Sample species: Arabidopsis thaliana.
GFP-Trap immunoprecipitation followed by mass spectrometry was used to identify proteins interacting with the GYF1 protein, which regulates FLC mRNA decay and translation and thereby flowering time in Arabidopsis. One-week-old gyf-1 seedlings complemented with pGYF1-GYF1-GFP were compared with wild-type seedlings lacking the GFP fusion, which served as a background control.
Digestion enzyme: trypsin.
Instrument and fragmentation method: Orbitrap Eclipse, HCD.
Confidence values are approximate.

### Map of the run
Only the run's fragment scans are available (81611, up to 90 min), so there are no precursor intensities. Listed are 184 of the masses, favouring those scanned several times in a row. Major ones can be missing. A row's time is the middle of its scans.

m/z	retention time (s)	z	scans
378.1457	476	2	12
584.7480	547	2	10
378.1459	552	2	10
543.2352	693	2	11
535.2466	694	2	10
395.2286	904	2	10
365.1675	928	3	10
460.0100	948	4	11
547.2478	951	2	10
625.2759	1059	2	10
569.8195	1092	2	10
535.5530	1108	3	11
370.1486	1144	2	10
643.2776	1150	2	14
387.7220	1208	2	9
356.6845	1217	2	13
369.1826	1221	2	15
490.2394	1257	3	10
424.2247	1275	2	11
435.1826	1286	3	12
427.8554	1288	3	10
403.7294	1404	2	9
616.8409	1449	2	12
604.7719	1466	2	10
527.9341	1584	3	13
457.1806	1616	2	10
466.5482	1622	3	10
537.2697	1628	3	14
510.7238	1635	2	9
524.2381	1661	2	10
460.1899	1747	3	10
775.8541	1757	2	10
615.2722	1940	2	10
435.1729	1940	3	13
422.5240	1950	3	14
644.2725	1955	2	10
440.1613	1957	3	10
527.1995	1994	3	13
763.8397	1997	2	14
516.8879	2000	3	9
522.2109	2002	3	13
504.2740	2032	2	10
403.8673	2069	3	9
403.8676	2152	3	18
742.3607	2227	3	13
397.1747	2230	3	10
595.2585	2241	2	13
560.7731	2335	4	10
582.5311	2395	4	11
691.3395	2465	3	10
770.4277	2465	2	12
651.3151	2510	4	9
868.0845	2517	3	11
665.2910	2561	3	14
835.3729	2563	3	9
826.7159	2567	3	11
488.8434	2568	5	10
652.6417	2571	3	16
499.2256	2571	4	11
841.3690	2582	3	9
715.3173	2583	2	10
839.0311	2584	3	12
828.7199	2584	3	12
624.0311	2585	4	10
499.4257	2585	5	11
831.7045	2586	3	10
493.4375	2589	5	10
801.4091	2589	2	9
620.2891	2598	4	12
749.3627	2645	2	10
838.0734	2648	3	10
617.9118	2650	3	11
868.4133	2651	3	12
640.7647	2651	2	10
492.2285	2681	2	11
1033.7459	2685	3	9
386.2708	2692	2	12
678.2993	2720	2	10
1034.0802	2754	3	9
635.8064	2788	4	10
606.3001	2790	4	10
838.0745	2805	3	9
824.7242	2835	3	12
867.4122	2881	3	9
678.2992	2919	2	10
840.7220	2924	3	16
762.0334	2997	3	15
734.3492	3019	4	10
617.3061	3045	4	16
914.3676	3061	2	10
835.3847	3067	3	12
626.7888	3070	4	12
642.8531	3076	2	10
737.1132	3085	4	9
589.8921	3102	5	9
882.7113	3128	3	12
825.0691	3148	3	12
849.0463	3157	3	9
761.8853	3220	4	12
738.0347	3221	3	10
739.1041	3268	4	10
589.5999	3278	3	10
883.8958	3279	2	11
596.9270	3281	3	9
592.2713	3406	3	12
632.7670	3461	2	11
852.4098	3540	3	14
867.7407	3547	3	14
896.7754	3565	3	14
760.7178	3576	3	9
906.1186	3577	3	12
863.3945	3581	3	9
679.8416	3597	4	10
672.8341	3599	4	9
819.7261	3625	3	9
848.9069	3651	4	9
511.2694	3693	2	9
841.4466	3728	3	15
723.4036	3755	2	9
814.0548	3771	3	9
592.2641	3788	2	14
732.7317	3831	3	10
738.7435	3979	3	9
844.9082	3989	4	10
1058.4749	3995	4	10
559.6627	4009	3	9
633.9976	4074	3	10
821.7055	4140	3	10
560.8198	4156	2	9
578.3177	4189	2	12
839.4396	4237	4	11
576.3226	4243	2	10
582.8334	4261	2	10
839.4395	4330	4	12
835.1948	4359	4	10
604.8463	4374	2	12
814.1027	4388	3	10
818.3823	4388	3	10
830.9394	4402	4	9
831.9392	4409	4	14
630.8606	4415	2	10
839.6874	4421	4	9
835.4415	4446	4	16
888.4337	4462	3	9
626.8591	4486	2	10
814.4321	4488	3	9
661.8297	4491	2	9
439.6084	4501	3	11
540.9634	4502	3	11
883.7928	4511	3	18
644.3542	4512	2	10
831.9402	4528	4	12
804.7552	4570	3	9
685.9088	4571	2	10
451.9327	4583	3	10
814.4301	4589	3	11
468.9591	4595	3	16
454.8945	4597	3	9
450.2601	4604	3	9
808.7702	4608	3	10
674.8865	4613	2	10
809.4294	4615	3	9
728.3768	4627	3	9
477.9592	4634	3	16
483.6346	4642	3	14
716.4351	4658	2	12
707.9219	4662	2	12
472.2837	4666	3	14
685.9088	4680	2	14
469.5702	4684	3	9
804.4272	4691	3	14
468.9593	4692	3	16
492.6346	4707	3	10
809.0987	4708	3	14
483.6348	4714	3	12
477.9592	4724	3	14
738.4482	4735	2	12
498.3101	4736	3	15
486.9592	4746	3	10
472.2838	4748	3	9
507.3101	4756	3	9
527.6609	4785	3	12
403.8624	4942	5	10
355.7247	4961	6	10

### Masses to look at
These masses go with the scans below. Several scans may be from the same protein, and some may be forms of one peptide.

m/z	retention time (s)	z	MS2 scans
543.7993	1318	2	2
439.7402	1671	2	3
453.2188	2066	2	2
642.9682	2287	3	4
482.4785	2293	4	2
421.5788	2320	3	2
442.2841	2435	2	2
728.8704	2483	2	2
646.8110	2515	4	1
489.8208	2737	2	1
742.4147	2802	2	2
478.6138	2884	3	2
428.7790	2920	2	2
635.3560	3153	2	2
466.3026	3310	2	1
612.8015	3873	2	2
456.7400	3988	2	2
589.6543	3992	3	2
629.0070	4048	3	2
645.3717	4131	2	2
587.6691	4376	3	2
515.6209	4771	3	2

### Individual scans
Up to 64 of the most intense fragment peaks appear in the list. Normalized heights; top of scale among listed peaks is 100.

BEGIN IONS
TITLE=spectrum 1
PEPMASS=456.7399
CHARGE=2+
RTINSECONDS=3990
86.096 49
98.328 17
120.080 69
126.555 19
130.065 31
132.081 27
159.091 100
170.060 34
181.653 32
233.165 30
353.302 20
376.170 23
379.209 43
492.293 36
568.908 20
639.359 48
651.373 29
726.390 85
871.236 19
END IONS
Interpretation: WSFLFGR, 99%
From: At2g34560 (CCP1, O64691)
Identified fragments: 86.10 [L/I immonium] | 120.08 [F immonium] | 159.09 [W immonium] | 379.21 [y3] | 492.29 [y4] | 639.36 [y5] | 726.39 [y6]

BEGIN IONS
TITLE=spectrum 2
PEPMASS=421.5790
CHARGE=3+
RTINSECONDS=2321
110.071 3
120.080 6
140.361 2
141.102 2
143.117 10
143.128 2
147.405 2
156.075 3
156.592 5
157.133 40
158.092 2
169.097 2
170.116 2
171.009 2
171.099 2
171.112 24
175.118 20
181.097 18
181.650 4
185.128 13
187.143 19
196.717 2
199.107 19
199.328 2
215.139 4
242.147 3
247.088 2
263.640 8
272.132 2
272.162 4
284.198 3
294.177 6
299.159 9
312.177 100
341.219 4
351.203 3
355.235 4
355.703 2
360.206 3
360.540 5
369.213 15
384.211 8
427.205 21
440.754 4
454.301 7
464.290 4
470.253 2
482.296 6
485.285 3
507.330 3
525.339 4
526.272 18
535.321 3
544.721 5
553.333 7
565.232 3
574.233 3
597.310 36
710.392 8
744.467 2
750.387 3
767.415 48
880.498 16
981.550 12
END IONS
Interpretation: LAPTIGIAVDHR, 99%
From: Large ribosomal subunit protein eL13z (RPL13B, P41127)
Identified fragments: 110.07 [H immonium] | 141.10 [internal AP-CO] | 143.12 [internal IG-CO] | 156.59 [y2^2] | 157.13 [a2] | 158.09 [y1-NH3] | 169.10 [internal AP] | 171.11 [internal IG] | 175.12 [y1] | 181.10 [internal PT-H2O] | 185.13 [b2] | 187.14 [internal TI-CO] | 199.11 [internal PT] | 215.14 [internal TI] | 263.64 [y4^2] | 272.16 [internal TIG] | 284.20 [internal IGI] | 299.16 [y5^2] | 312.18 [y2] | 341.22 [internal GIAV] | 355.24 [internal IGIA] | 355.70 [y6^2] | 360.21 [y10^3] | 369.21 [internal PTIG] | 384.21 [y7^2] | 427.21 [y3] | 440.75 [y8^2] | 482.30 [internal PTIGI] | 525.34 [a6] | 526.27 [y4] | 535.32 [b6-H2O] | 553.33 [b6] | 597.31 [y5] | 710.39 [y6] | 750.39 [y7-NH3] | 767.42 [y7] | 880.50 [y8] | 981.55 [y9]

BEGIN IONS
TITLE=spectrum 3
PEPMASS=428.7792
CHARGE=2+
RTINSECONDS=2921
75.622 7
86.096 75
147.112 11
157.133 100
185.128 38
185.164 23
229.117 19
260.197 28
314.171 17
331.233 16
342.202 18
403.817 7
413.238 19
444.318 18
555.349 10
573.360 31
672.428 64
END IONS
Interpretation: ALVELALK, 99%
From: Argininosuccinate lyase, chloroplastic (At5g10920, Q9LEU8)
Identified fragments: 86.10 [L/I immonium] | 147.11 [y1] | 157.13 [a2] | 185.13 [b2] | 229.12 [internal VE] | 260.20 [y2] | 314.17 [internal ELA] | 331.23 [y3] | 342.20 [internal LVE] | 413.24 [b4] | 444.32 [y4] | 555.35 [y5-H2O] | 573.36 [y5] | 672.43 [y6]

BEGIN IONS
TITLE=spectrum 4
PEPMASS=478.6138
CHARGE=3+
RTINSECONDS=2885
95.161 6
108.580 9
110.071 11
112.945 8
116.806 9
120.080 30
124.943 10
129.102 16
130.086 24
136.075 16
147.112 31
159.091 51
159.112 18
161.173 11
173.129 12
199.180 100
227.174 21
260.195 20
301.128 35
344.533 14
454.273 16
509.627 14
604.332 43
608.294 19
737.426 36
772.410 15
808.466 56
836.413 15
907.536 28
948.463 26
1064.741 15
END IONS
Interpretation: LLGGWVAHSGPVIK, 90%
From: Type II inositol polyphosphate 5-phosphatase 15 (IP5P15, Q84W55)
Identified fragments: 110.07 [H immonium] | 129.10 [y1-H2O] | 130.09 [y1-NH3] | 147.11 [y1] | 159.09 [W immonium] | 199.18 [a2] | 227.17 [b2] | 260.20 [y2] | 301.13 [internal GGW] | 454.27 [y9^2] | 604.33 [y12^2] | 737.43 [y7] | 808.47 [y8] | 907.54 [y9]

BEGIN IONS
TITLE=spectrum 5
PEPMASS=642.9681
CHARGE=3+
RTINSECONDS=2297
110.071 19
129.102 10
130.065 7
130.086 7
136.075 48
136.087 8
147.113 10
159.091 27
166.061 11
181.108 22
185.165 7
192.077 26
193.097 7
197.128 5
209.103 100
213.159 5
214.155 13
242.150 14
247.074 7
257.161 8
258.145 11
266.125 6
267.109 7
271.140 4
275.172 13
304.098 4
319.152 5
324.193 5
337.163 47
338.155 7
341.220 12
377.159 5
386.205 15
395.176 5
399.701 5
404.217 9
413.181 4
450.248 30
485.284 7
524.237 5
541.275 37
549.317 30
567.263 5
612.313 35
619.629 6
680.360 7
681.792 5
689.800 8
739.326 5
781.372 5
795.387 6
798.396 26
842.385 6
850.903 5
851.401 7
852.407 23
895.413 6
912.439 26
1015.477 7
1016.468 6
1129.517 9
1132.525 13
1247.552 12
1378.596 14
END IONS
Interpretation: AHQLVMDGYNWAHEQK, 99%
From: Serine/threonine-protein phosphatase PP2A-3 catalytic subunit (PP2A3, Q07100)
Identified fragments: 110.07 [H immonium] | 129.10 [y1-H2O] | 130.09 [y1-NH3] | 136.08 [Y immonium] | 147.11 [y1] | 159.09 [W immonium] | 181.11 [a2] | 185.17 [internal LV-CO] | 209.10 [b2] | 213.16 [internal LV] | 214.16 [internal QL-CO] | 242.15 [internal QL] | 247.07 [internal MD] | 257.16 [y2-H2O] | 258.15 [y2-NH3] | 266.13 [internal HQ] | 267.11 [internal HE] | 271.14 [y4^2] | 275.17 [y2] | 304.10 [internal MDG] | 319.15 [b3-H2O] | 337.16 [b3] | 341.22 [internal QLV] | 386.21 [y3-H2O] | 399.70 [y6^2] | 404.22 [y3] | 450.25 [b4] | 541.28 [y4] | 549.32 [b5] | 612.31 [y5] | 680.36 [b6] | 689.80 [y11^2] | 781.37 [y6-NH3] | 795.39 [b7] | 798.40 [y6] | 850.90 [y14-H2O^2] | 851.40 [y14-NH3^2] | 852.41 [b8] | 895.41 [y7-NH3] | 912.44 [y7] | 1015.48 [b9] | 1129.52 [b10] | 1132.53 [y9] | 1247.55 [y10] | 1378.60 [y11]

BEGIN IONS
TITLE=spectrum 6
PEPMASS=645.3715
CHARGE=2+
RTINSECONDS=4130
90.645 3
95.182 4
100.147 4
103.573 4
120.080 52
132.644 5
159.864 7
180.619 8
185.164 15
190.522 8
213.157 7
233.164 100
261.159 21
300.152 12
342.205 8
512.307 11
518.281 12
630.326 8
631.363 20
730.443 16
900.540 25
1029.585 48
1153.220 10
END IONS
Interpretation: FIEGLVLEIEK, 99%
From: hypothetical protein (AT9943_LOCUS14375, A0A7G2EX61)
Identified fragments: 120.08 [F immonium] | 185.16 [internal LV-CO] | 213.16 [internal LV] | 233.16 [a2] | 261.16 [b2] | 518.28 [y4] | 631.36 [y5] | 730.44 [y6] | 900.54 [y8] | 1029.59 [y9]

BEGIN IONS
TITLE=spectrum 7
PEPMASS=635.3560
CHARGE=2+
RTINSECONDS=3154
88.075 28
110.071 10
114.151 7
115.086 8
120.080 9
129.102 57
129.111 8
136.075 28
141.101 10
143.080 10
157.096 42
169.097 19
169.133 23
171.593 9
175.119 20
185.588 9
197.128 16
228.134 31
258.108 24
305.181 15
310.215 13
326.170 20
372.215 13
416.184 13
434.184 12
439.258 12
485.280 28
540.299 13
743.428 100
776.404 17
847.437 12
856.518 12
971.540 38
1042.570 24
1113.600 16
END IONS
Interpretation: GVAADLPVELTGK, 99%
From: Methionine aminopeptidase (AT9943_LOCUS1132, A0A7G2DUE0)
Identified fragments: 115.09 [internal AA-CO] | 129.10 [a2] | 143.08 [internal AA] | 157.10 [b2] | 169.13 [internal PV-CO] | 197.13 [internal PV] | 228.13 [b3] | 258.11 [internal AAD] | 305.18 [y3] | 326.17 [internal DLP] | 372.22 [y7^2] | 540.30 [internal PVELT] | 743.43 [y7] | 856.52 [y8] | 971.54 [y9] | 1042.57 [y10] | 1113.60 [y11]

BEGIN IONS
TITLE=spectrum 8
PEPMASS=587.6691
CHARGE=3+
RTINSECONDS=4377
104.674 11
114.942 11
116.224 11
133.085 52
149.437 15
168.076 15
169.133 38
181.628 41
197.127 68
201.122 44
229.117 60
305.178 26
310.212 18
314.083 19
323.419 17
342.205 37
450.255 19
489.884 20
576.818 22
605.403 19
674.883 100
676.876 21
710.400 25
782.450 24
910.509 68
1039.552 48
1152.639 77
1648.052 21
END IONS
Interpretation: IDIAPVLEGAVQHIASK, 99%
From: Actin-related protein 7 (ARP7, Q8L4Y5)
Identified fragments: 169.13 [internal PV-CO] | 197.13 [internal PV] | 201.12 [a2] | 229.12 [b2] | 305.18 [y3] | 310.21 [internal PVL] | 342.21 [b3] | 576.82 [y11^2] | 674.88 [y13^2] | 710.40 [y14^2] | 782.45 [y7] | 910.51 [y9] | 1039.55 [y10] | 1152.64 [y11]

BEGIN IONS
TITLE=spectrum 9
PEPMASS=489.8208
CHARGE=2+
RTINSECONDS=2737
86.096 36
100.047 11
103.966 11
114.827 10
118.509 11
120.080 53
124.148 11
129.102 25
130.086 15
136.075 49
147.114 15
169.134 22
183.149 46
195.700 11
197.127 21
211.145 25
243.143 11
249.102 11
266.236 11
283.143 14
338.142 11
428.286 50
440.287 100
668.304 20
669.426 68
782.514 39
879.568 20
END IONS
Interpretation: VPILQPLAK, 99%
From: Protein transport protein SEC23 A (SEC23A, Q84WV4)
Identified fragments: 86.10 [L/I immonium] | 129.10 [y1-H2O] | 130.09 [y1-NH3] | 147.11 [y1] | 169.13 [a2] | 183.15 [internal PI-CO] | 197.13 [b2] | 211.15 [internal PI] | 428.29 [y4] | 440.29 [y8^2] | 669.43 [y6] | 782.51 [y7] | 879.57 [y8]

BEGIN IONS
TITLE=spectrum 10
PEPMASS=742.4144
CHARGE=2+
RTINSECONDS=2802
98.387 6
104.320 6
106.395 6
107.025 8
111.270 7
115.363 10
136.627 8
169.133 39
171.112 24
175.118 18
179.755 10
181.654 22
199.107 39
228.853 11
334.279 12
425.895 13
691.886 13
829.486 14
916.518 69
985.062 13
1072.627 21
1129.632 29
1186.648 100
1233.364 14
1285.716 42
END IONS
Interpretation: TPVGGGVSSLNVQLR, 99%
From: hypothetical protein (AT9943_LOCUS17567, A0A7G2F3G0)
Identified fragments: 171.11 [a2] | 175.12 [y1] | 199.11 [b2] | 691.89 [y14^2] | 829.49 [y7] | 916.52 [y8] | 1129.63 [y11] | 1186.65 [y12] | 1285.72 [y13]

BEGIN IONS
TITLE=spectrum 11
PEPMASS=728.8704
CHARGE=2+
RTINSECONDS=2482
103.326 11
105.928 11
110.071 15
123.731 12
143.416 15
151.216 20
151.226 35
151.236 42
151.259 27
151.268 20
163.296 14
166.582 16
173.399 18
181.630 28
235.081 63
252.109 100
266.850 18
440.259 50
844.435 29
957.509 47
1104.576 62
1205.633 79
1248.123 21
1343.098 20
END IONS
Interpretation: NHTFIQFEPAPR, 90%
From: Serine/threonine-protein phosphatase PP2A-3 catalytic subunit (PP2A3, Q07100) (or a close relative)
Identified fragments: 110.07 [H immonium] | 235.08 [b2-NH3] | 252.11 [b2] | 440.26 [y4] | 844.44 [y7] | 957.51 [y8] | 1104.58 [y9] | 1205.63 [y10]

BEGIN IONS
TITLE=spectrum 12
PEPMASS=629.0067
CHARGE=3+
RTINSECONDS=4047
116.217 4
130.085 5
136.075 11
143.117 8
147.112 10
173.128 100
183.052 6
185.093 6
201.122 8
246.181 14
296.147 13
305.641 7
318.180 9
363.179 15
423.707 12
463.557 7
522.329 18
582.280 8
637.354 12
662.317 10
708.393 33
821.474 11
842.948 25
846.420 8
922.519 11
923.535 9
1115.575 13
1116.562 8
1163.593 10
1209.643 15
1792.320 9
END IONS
Interpretation: SLPAGHLDATTLADYLVK, 99%
From: Argininosuccinate lyase, chloroplastic (At5g10920, Q9LEU8)
Identified fragments: 130.09 [y1-NH3] | 136.08 [Y immonium] | 147.11 [y1] | 173.13 [a2] | 201.12 [b2] | 246.18 [y2] | 363.18 [internal PAGH] | 522.33 [y4] | 637.35 [y5] | 708.39 [y6] | 821.47 [y7] | 842.95 [y16^2] | 922.52 [y8] | 1209.64 [y11]

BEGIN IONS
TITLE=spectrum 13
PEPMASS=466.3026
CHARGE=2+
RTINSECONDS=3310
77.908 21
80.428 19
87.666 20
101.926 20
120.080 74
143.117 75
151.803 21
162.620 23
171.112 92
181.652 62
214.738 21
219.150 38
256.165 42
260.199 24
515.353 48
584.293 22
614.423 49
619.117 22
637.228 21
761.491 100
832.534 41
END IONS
Interpretation: VAFVGVVLK, 99%
From: Proteasome activator subunit 4 (PA200, F4JC97)
Identified fragments: 120.08 [F immonium] | 143.12 [a2] | 171.11 [b2] | 256.17 [internal VGV] | 260.20 [y2] | 515.35 [y5] | 614.42 [y6] | 761.49 [y7] | 832.53 [y8]

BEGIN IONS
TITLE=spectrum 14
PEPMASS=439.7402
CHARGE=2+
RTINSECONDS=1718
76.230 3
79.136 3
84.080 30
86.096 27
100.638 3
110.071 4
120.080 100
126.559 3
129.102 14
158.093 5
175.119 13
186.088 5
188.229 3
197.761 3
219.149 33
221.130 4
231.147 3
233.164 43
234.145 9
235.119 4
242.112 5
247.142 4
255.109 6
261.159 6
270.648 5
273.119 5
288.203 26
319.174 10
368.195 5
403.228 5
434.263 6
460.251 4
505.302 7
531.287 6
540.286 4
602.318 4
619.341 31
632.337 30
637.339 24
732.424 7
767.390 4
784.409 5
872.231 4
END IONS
Interpretation: FVTAGDIR, 99%
From: OVARIAN TUMOR DOMAIN-containing deubiquitinating enzyme 1 (OTU1, Q8LG98)
Identified fragments: 86.10 [L/I immonium] | 120.08 [F immonium] | 158.09 [y1-NH3] | 175.12 [y1] | 219.15 [a2] | 247.14 [b2] | 288.20 [y2] | 403.23 [y3] | 460.25 [y4] | 531.29 [y5] | 632.34 [y6]

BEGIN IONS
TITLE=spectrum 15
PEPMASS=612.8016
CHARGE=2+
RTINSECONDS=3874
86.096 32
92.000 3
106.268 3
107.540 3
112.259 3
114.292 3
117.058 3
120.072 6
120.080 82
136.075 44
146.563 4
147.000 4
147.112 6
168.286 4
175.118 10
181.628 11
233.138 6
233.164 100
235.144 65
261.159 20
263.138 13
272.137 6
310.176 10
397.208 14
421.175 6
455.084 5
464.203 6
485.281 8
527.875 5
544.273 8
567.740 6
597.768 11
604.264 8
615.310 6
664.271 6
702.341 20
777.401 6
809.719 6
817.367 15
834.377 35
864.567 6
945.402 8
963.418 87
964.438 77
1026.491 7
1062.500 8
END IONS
Interpretation: FIFDSAFSYK, 99%
From: Long chain acyl-CoA synthetase 4 (LACS4, Q9T0A0)
Identified fragments: 86.10 [L/I immonium] | 120.08 [F immonium] | 136.08 [Y immonium] | 147.11 [y1] | 233.16 [a2] | 261.16 [b2] | 310.18 [y2] | 397.21 [y3] | 544.27 [y4] | 615.31 [y5] | 702.34 [y6] | 817.37 [y7] | 964.44 [y8]

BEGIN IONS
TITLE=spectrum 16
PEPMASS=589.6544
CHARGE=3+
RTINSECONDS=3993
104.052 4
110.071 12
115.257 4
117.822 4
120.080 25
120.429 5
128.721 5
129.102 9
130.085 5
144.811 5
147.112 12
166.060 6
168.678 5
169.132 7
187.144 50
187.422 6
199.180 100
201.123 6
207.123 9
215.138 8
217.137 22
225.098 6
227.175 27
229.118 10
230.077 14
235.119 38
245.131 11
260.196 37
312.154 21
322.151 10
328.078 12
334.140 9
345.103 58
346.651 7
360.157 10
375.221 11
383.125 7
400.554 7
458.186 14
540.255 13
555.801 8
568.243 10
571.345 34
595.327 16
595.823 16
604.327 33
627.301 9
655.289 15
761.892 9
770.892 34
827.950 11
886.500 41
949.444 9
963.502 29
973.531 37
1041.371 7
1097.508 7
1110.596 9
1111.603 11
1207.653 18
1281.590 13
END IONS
Interpretation: LLDAFPHSPAFPVDLK, 99%
From: RmlD-like substrate binding domain-containing protein (C24_LOCUS16697, A0A5S9XNN3)
Identified fragments: 110.07 [H immonium] | 120.08 [F immonium] | 129.10 [y1-H2O] | 130.09 [y1-NH3] | 147.11 [y1] | 199.18 [a2] | 201.12 [internal LD-CO] | 207.12 [internal PH-CO] | 225.10 [internal HS] | 227.18 [b2] | 229.12 [internal LD] | 235.12 [internal PH] | 260.20 [y2] | 312.15 [internal PVD] | 322.15 [internal PHS] | 334.14 [internal DAF] | 375.22 [y3] | 555.80 [y10^2] | 571.35 [y5] | 595.33 [y11-H2O^2] | 595.82 [y11-H2O^2+i] | 604.33 [y11^2] | 761.89 [y14-H2O^2] | 770.89 [y14^2] | 886.50 [y8] | 973.53 [y9] | 1110.60 [y10] | 1111.60 [y10+i] | 1207.65 [y11]

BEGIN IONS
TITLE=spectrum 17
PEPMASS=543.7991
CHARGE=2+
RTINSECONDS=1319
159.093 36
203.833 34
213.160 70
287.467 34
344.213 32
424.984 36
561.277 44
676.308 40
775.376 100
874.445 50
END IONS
Interpretation: VLVVDGGGSQR, 90%
From: Putative 4-hydroxy-4-methyl-2-oxoglutarate aldolase 2 (At5g16450, Q9FFE0)
Identified fragments: 213.16 [b2] | 561.28 [y6] | 676.31 [y7] | 775.38 [y8] | 874.45 [y9]

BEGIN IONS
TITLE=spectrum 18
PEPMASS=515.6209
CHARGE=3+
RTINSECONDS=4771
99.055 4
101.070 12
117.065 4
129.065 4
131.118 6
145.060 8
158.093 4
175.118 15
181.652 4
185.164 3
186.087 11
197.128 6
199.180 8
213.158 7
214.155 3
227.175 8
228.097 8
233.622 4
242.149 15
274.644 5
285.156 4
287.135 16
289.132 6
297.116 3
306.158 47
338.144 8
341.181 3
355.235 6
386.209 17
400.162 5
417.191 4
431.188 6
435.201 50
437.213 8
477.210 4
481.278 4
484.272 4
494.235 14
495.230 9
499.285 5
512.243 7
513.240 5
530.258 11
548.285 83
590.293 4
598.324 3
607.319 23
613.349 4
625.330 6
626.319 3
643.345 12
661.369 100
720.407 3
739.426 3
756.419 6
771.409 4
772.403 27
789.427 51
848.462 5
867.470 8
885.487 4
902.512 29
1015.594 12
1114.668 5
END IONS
Interpretation: GSTGQVLLQLLEMR, 99%
From: Small ribosomal subunit protein uS4c (rps4, P56799)
Identified fragments: 101.07 [Q immonium] | 117.07 [a2] | 145.06 [b2] | 158.09 [y1-NH3] | 175.12 [y1] | 185.16 [internal VL-CO] | 186.09 [internal GQ] | 199.18 [internal LL-CO] | 213.16 [internal VL] | 214.16 [internal LQ-CO] | 227.18 [internal LL] | 228.10 [b3-H2O] | 242.15 [internal LQ] | 274.64 [y4^2] | 285.16 [internal GQV] | 287.14 [internal TGQ] | 289.13 [y2-NH3] | 306.16 [y2] | 355.24 [internal LLQ] | 386.21 [y6-H2O^2] | 417.19 [y3-H2O] | 431.19 [b5] | 435.20 [y3] | 512.24 [b6-H2O] | 530.26 [b6] | 548.29 [y4] | 613.35 [y10-NH3^2] | 625.33 [b7-H2O] | 626.32 [b7-NH3] | 643.35 [b7] | 661.37 [y5] | 756.42 [b8] | 771.41 [y6-H2O] | 772.40 [y6-NH3] | 789.43 [y6] | 885.49 [y7-NH3] | 902.51 [y7] | 1015.59 [y8] | 1114.67 [y9]

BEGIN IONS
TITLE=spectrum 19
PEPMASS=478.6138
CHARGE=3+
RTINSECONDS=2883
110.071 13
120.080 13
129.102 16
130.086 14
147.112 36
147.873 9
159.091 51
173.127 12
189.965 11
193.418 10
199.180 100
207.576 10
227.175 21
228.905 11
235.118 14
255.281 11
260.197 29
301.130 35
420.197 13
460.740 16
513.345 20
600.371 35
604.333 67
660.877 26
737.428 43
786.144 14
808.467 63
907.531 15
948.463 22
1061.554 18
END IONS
Same precursor as scan 4 and at about the same time. The peaks in common include that scan's b2, y1, y2, y7, y8, y9 and y12^2.
Interpretation: LLGGWVAHSGPVIK, 99%
From: Type II inositol polyphosphate 5-phosphatase 15 (IP5P15, Q84W55)
Identified fragments: 110.07 [H immonium] | 129.10 [y1-H2O] | 130.09 [y1-NH3] | 147.11 [y1] | 159.09 [W immonium] | 199.18 [a2] | 227.18 [b2] | 260.20 [y2] | 301.13 [internal GGW] | 513.35 [y5] | 600.37 [y6] | 604.33 [y12^2] | 660.88 [y13^2] | 737.43 [y7] | 808.47 [y8] | 907.53 [y9]

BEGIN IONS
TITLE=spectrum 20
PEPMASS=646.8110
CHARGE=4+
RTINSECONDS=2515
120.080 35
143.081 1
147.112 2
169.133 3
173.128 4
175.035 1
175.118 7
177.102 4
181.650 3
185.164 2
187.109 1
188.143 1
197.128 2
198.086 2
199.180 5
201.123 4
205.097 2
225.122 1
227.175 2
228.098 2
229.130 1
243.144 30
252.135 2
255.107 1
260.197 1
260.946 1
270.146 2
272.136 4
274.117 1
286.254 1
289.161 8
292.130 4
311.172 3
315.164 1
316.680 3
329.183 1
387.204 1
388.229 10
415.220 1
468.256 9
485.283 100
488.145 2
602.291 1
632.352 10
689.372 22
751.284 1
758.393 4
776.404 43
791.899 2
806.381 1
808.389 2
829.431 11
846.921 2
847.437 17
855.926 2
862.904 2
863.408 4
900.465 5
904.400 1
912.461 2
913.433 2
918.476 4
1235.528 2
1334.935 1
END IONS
Interpretation: no reliable match

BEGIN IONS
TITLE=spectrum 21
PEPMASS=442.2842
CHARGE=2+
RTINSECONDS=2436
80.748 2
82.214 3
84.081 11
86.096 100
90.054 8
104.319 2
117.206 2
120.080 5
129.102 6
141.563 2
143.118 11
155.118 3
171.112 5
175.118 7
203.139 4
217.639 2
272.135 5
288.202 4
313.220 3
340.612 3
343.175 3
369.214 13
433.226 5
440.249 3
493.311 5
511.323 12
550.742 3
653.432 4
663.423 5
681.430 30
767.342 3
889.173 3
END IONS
Interpretation: KLAPTIGIA, 98%
From: Large ribosomal subunit protein eL13z (RPL13B, P41127)
Identified fragments: 84.08 [K-NH3 immonium] | 86.10 [L/I immonium] | 90.05 [y1] | 143.12 [internal IG-CO] | 171.11 [internal IG] | 203.14 [y2] | 313.22 [b3] | 369.21 [internal PTIG] | 493.31 [b5-H2O] | 511.32 [b5] | 653.43 [a7] | 663.42 [b7-H2O] | 681.43 [b7]

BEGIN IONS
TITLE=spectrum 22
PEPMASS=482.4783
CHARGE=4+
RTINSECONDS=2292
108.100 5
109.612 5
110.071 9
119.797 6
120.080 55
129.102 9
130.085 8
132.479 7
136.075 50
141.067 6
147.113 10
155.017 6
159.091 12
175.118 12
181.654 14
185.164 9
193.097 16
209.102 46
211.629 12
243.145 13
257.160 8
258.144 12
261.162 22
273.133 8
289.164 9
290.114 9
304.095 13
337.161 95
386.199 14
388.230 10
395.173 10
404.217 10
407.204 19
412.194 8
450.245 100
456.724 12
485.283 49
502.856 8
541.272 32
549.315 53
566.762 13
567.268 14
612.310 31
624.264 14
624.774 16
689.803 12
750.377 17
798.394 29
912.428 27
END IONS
Same neutral mass as scan 5, at another charge and at about the same time. Shared peaks include that scan's b5, y1, y3, y4, y5, y6, y7 and y11^2.
Interpretation: AHQLVMDGYNWAHEQK, 99%
From: Serine/threonine-protein phosphatase PP2A-3 catalytic subunit (PP2A3, Q07100)
Identified fragments: 110.07 [H immonium] | 129.10 [y1-H2O] | 130.09 [y1-NH3] | 136.08 [Y immonium] | 147.11 [y1] | 159.09 [W immonium] | 209.10 [b2] | 257.16 [y2-H2O] | 258.14 [y2-NH3] | 304.10 [internal MDG] | 337.16 [b3] | 386.20 [y3-H2O] | 404.22 [y3] | 450.25 [b4] | 456.72 [y7^2] | 541.27 [y4] | 549.32 [b5] | 566.76 [y9^2] | 567.27 [y9^2+i] | 612.31 [y5] | 624.26 [y10^2] | 689.80 [y11^2] | 798.39 [y6] | 912.43 [y7]

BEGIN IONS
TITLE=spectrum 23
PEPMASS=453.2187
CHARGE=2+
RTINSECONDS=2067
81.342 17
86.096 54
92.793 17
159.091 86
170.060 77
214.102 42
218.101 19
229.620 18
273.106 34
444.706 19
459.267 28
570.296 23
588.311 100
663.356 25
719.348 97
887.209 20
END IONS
Interpretation: WMENLGR, 98%
From: Protein transport protein SEC23 A (SEC23A, Q84WV4)
Identified fragments: 86.10 [L/I immonium] | 159.09 [W immonium] | 444.71 [precursor-NH3^2] | 459.27 [y4] | 570.30 [y5-H2O] | 588.31 [y5] | 719.35 [y6]

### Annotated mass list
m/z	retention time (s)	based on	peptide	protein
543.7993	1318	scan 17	VLVVDGGGSQR	At5g16450
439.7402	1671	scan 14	FVTAGDIR	OTU1
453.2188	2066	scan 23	WMENLGR	SEC23A
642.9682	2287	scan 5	AHQLVMDGYNWAHEQK	PP2A3
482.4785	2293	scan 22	AHQLVMDGYNWAHEQK	PP2A3
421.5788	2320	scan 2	LAPTIGIAVDHR	RPL13B
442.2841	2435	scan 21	KLAPTIGIA	RPL13B
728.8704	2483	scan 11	NHTFIQFEPAPR	PP2A3 (or a close relative)
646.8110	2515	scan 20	unlabelled	-
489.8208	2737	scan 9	VPILQPLAK	SEC23A
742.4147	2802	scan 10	TPVGGGVSSLNVQLR	hypothetical protein (A0A7G2F3G0)
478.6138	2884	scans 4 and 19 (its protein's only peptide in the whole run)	LLGGWVAHSGPVIK	IP5P15 (rests on one peptide)
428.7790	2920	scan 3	ALVELALK	At5g10920
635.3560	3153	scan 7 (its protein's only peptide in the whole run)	GVAADLPVELTGK	Methionine aminopeptidase (A0A7G2DUE0) (rests on one peptide)
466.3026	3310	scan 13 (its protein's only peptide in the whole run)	VAFVGVVLK	PA200 (rests on one peptide)
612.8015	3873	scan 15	FIFDSAFSYK	LACS4
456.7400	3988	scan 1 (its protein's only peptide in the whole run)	WSFLFGR	CCP1 (rests on one peptide)
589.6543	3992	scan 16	LLDAFPHSPAFPVDLK	RmlD-like substrate binding domain-containing protein (A0A5S9XNN3)
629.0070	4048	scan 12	SLPAGHLDATTLADYLVK	At5g10920
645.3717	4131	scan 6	FIEGLVLEIEK	hypothetical protein (A0A7G2EX61)
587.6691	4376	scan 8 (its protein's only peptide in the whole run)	IDIAPVLEGAVQHIASK	ARP7 (rests on one peptide)
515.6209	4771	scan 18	GSTGQVLLQLLEMR	rps4

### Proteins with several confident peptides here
- Scans 2 and 21: 2 peptides of Large ribosomal subunit protein eL13z (RPL13B, P41127). These scans cover residues 87-99 of its 206 residues.
- Scans 3 and 12: 2 peptides of Argininosuccinate lyase, chloroplastic (At5g10920, Q9LEU8). These scans cover residues 194-201 and 415-432 of its 517 residues.
- Scans 5, 11 and 22: 2 peptides of Serine/threonine-protein phosphatase PP2A-3 catalytic subunit (PP2A3, Q07100). These scans cover residues 244-259 and 287-298 of its 313 residues. 1 of the peptides could also come from a close relative.
- Scans 9 and 23: 2 peptides of Protein transport protein SEC23 A (SEC23A, Q84WV4). These scans cover residues 461-467 and 488-496 of its 880 residues.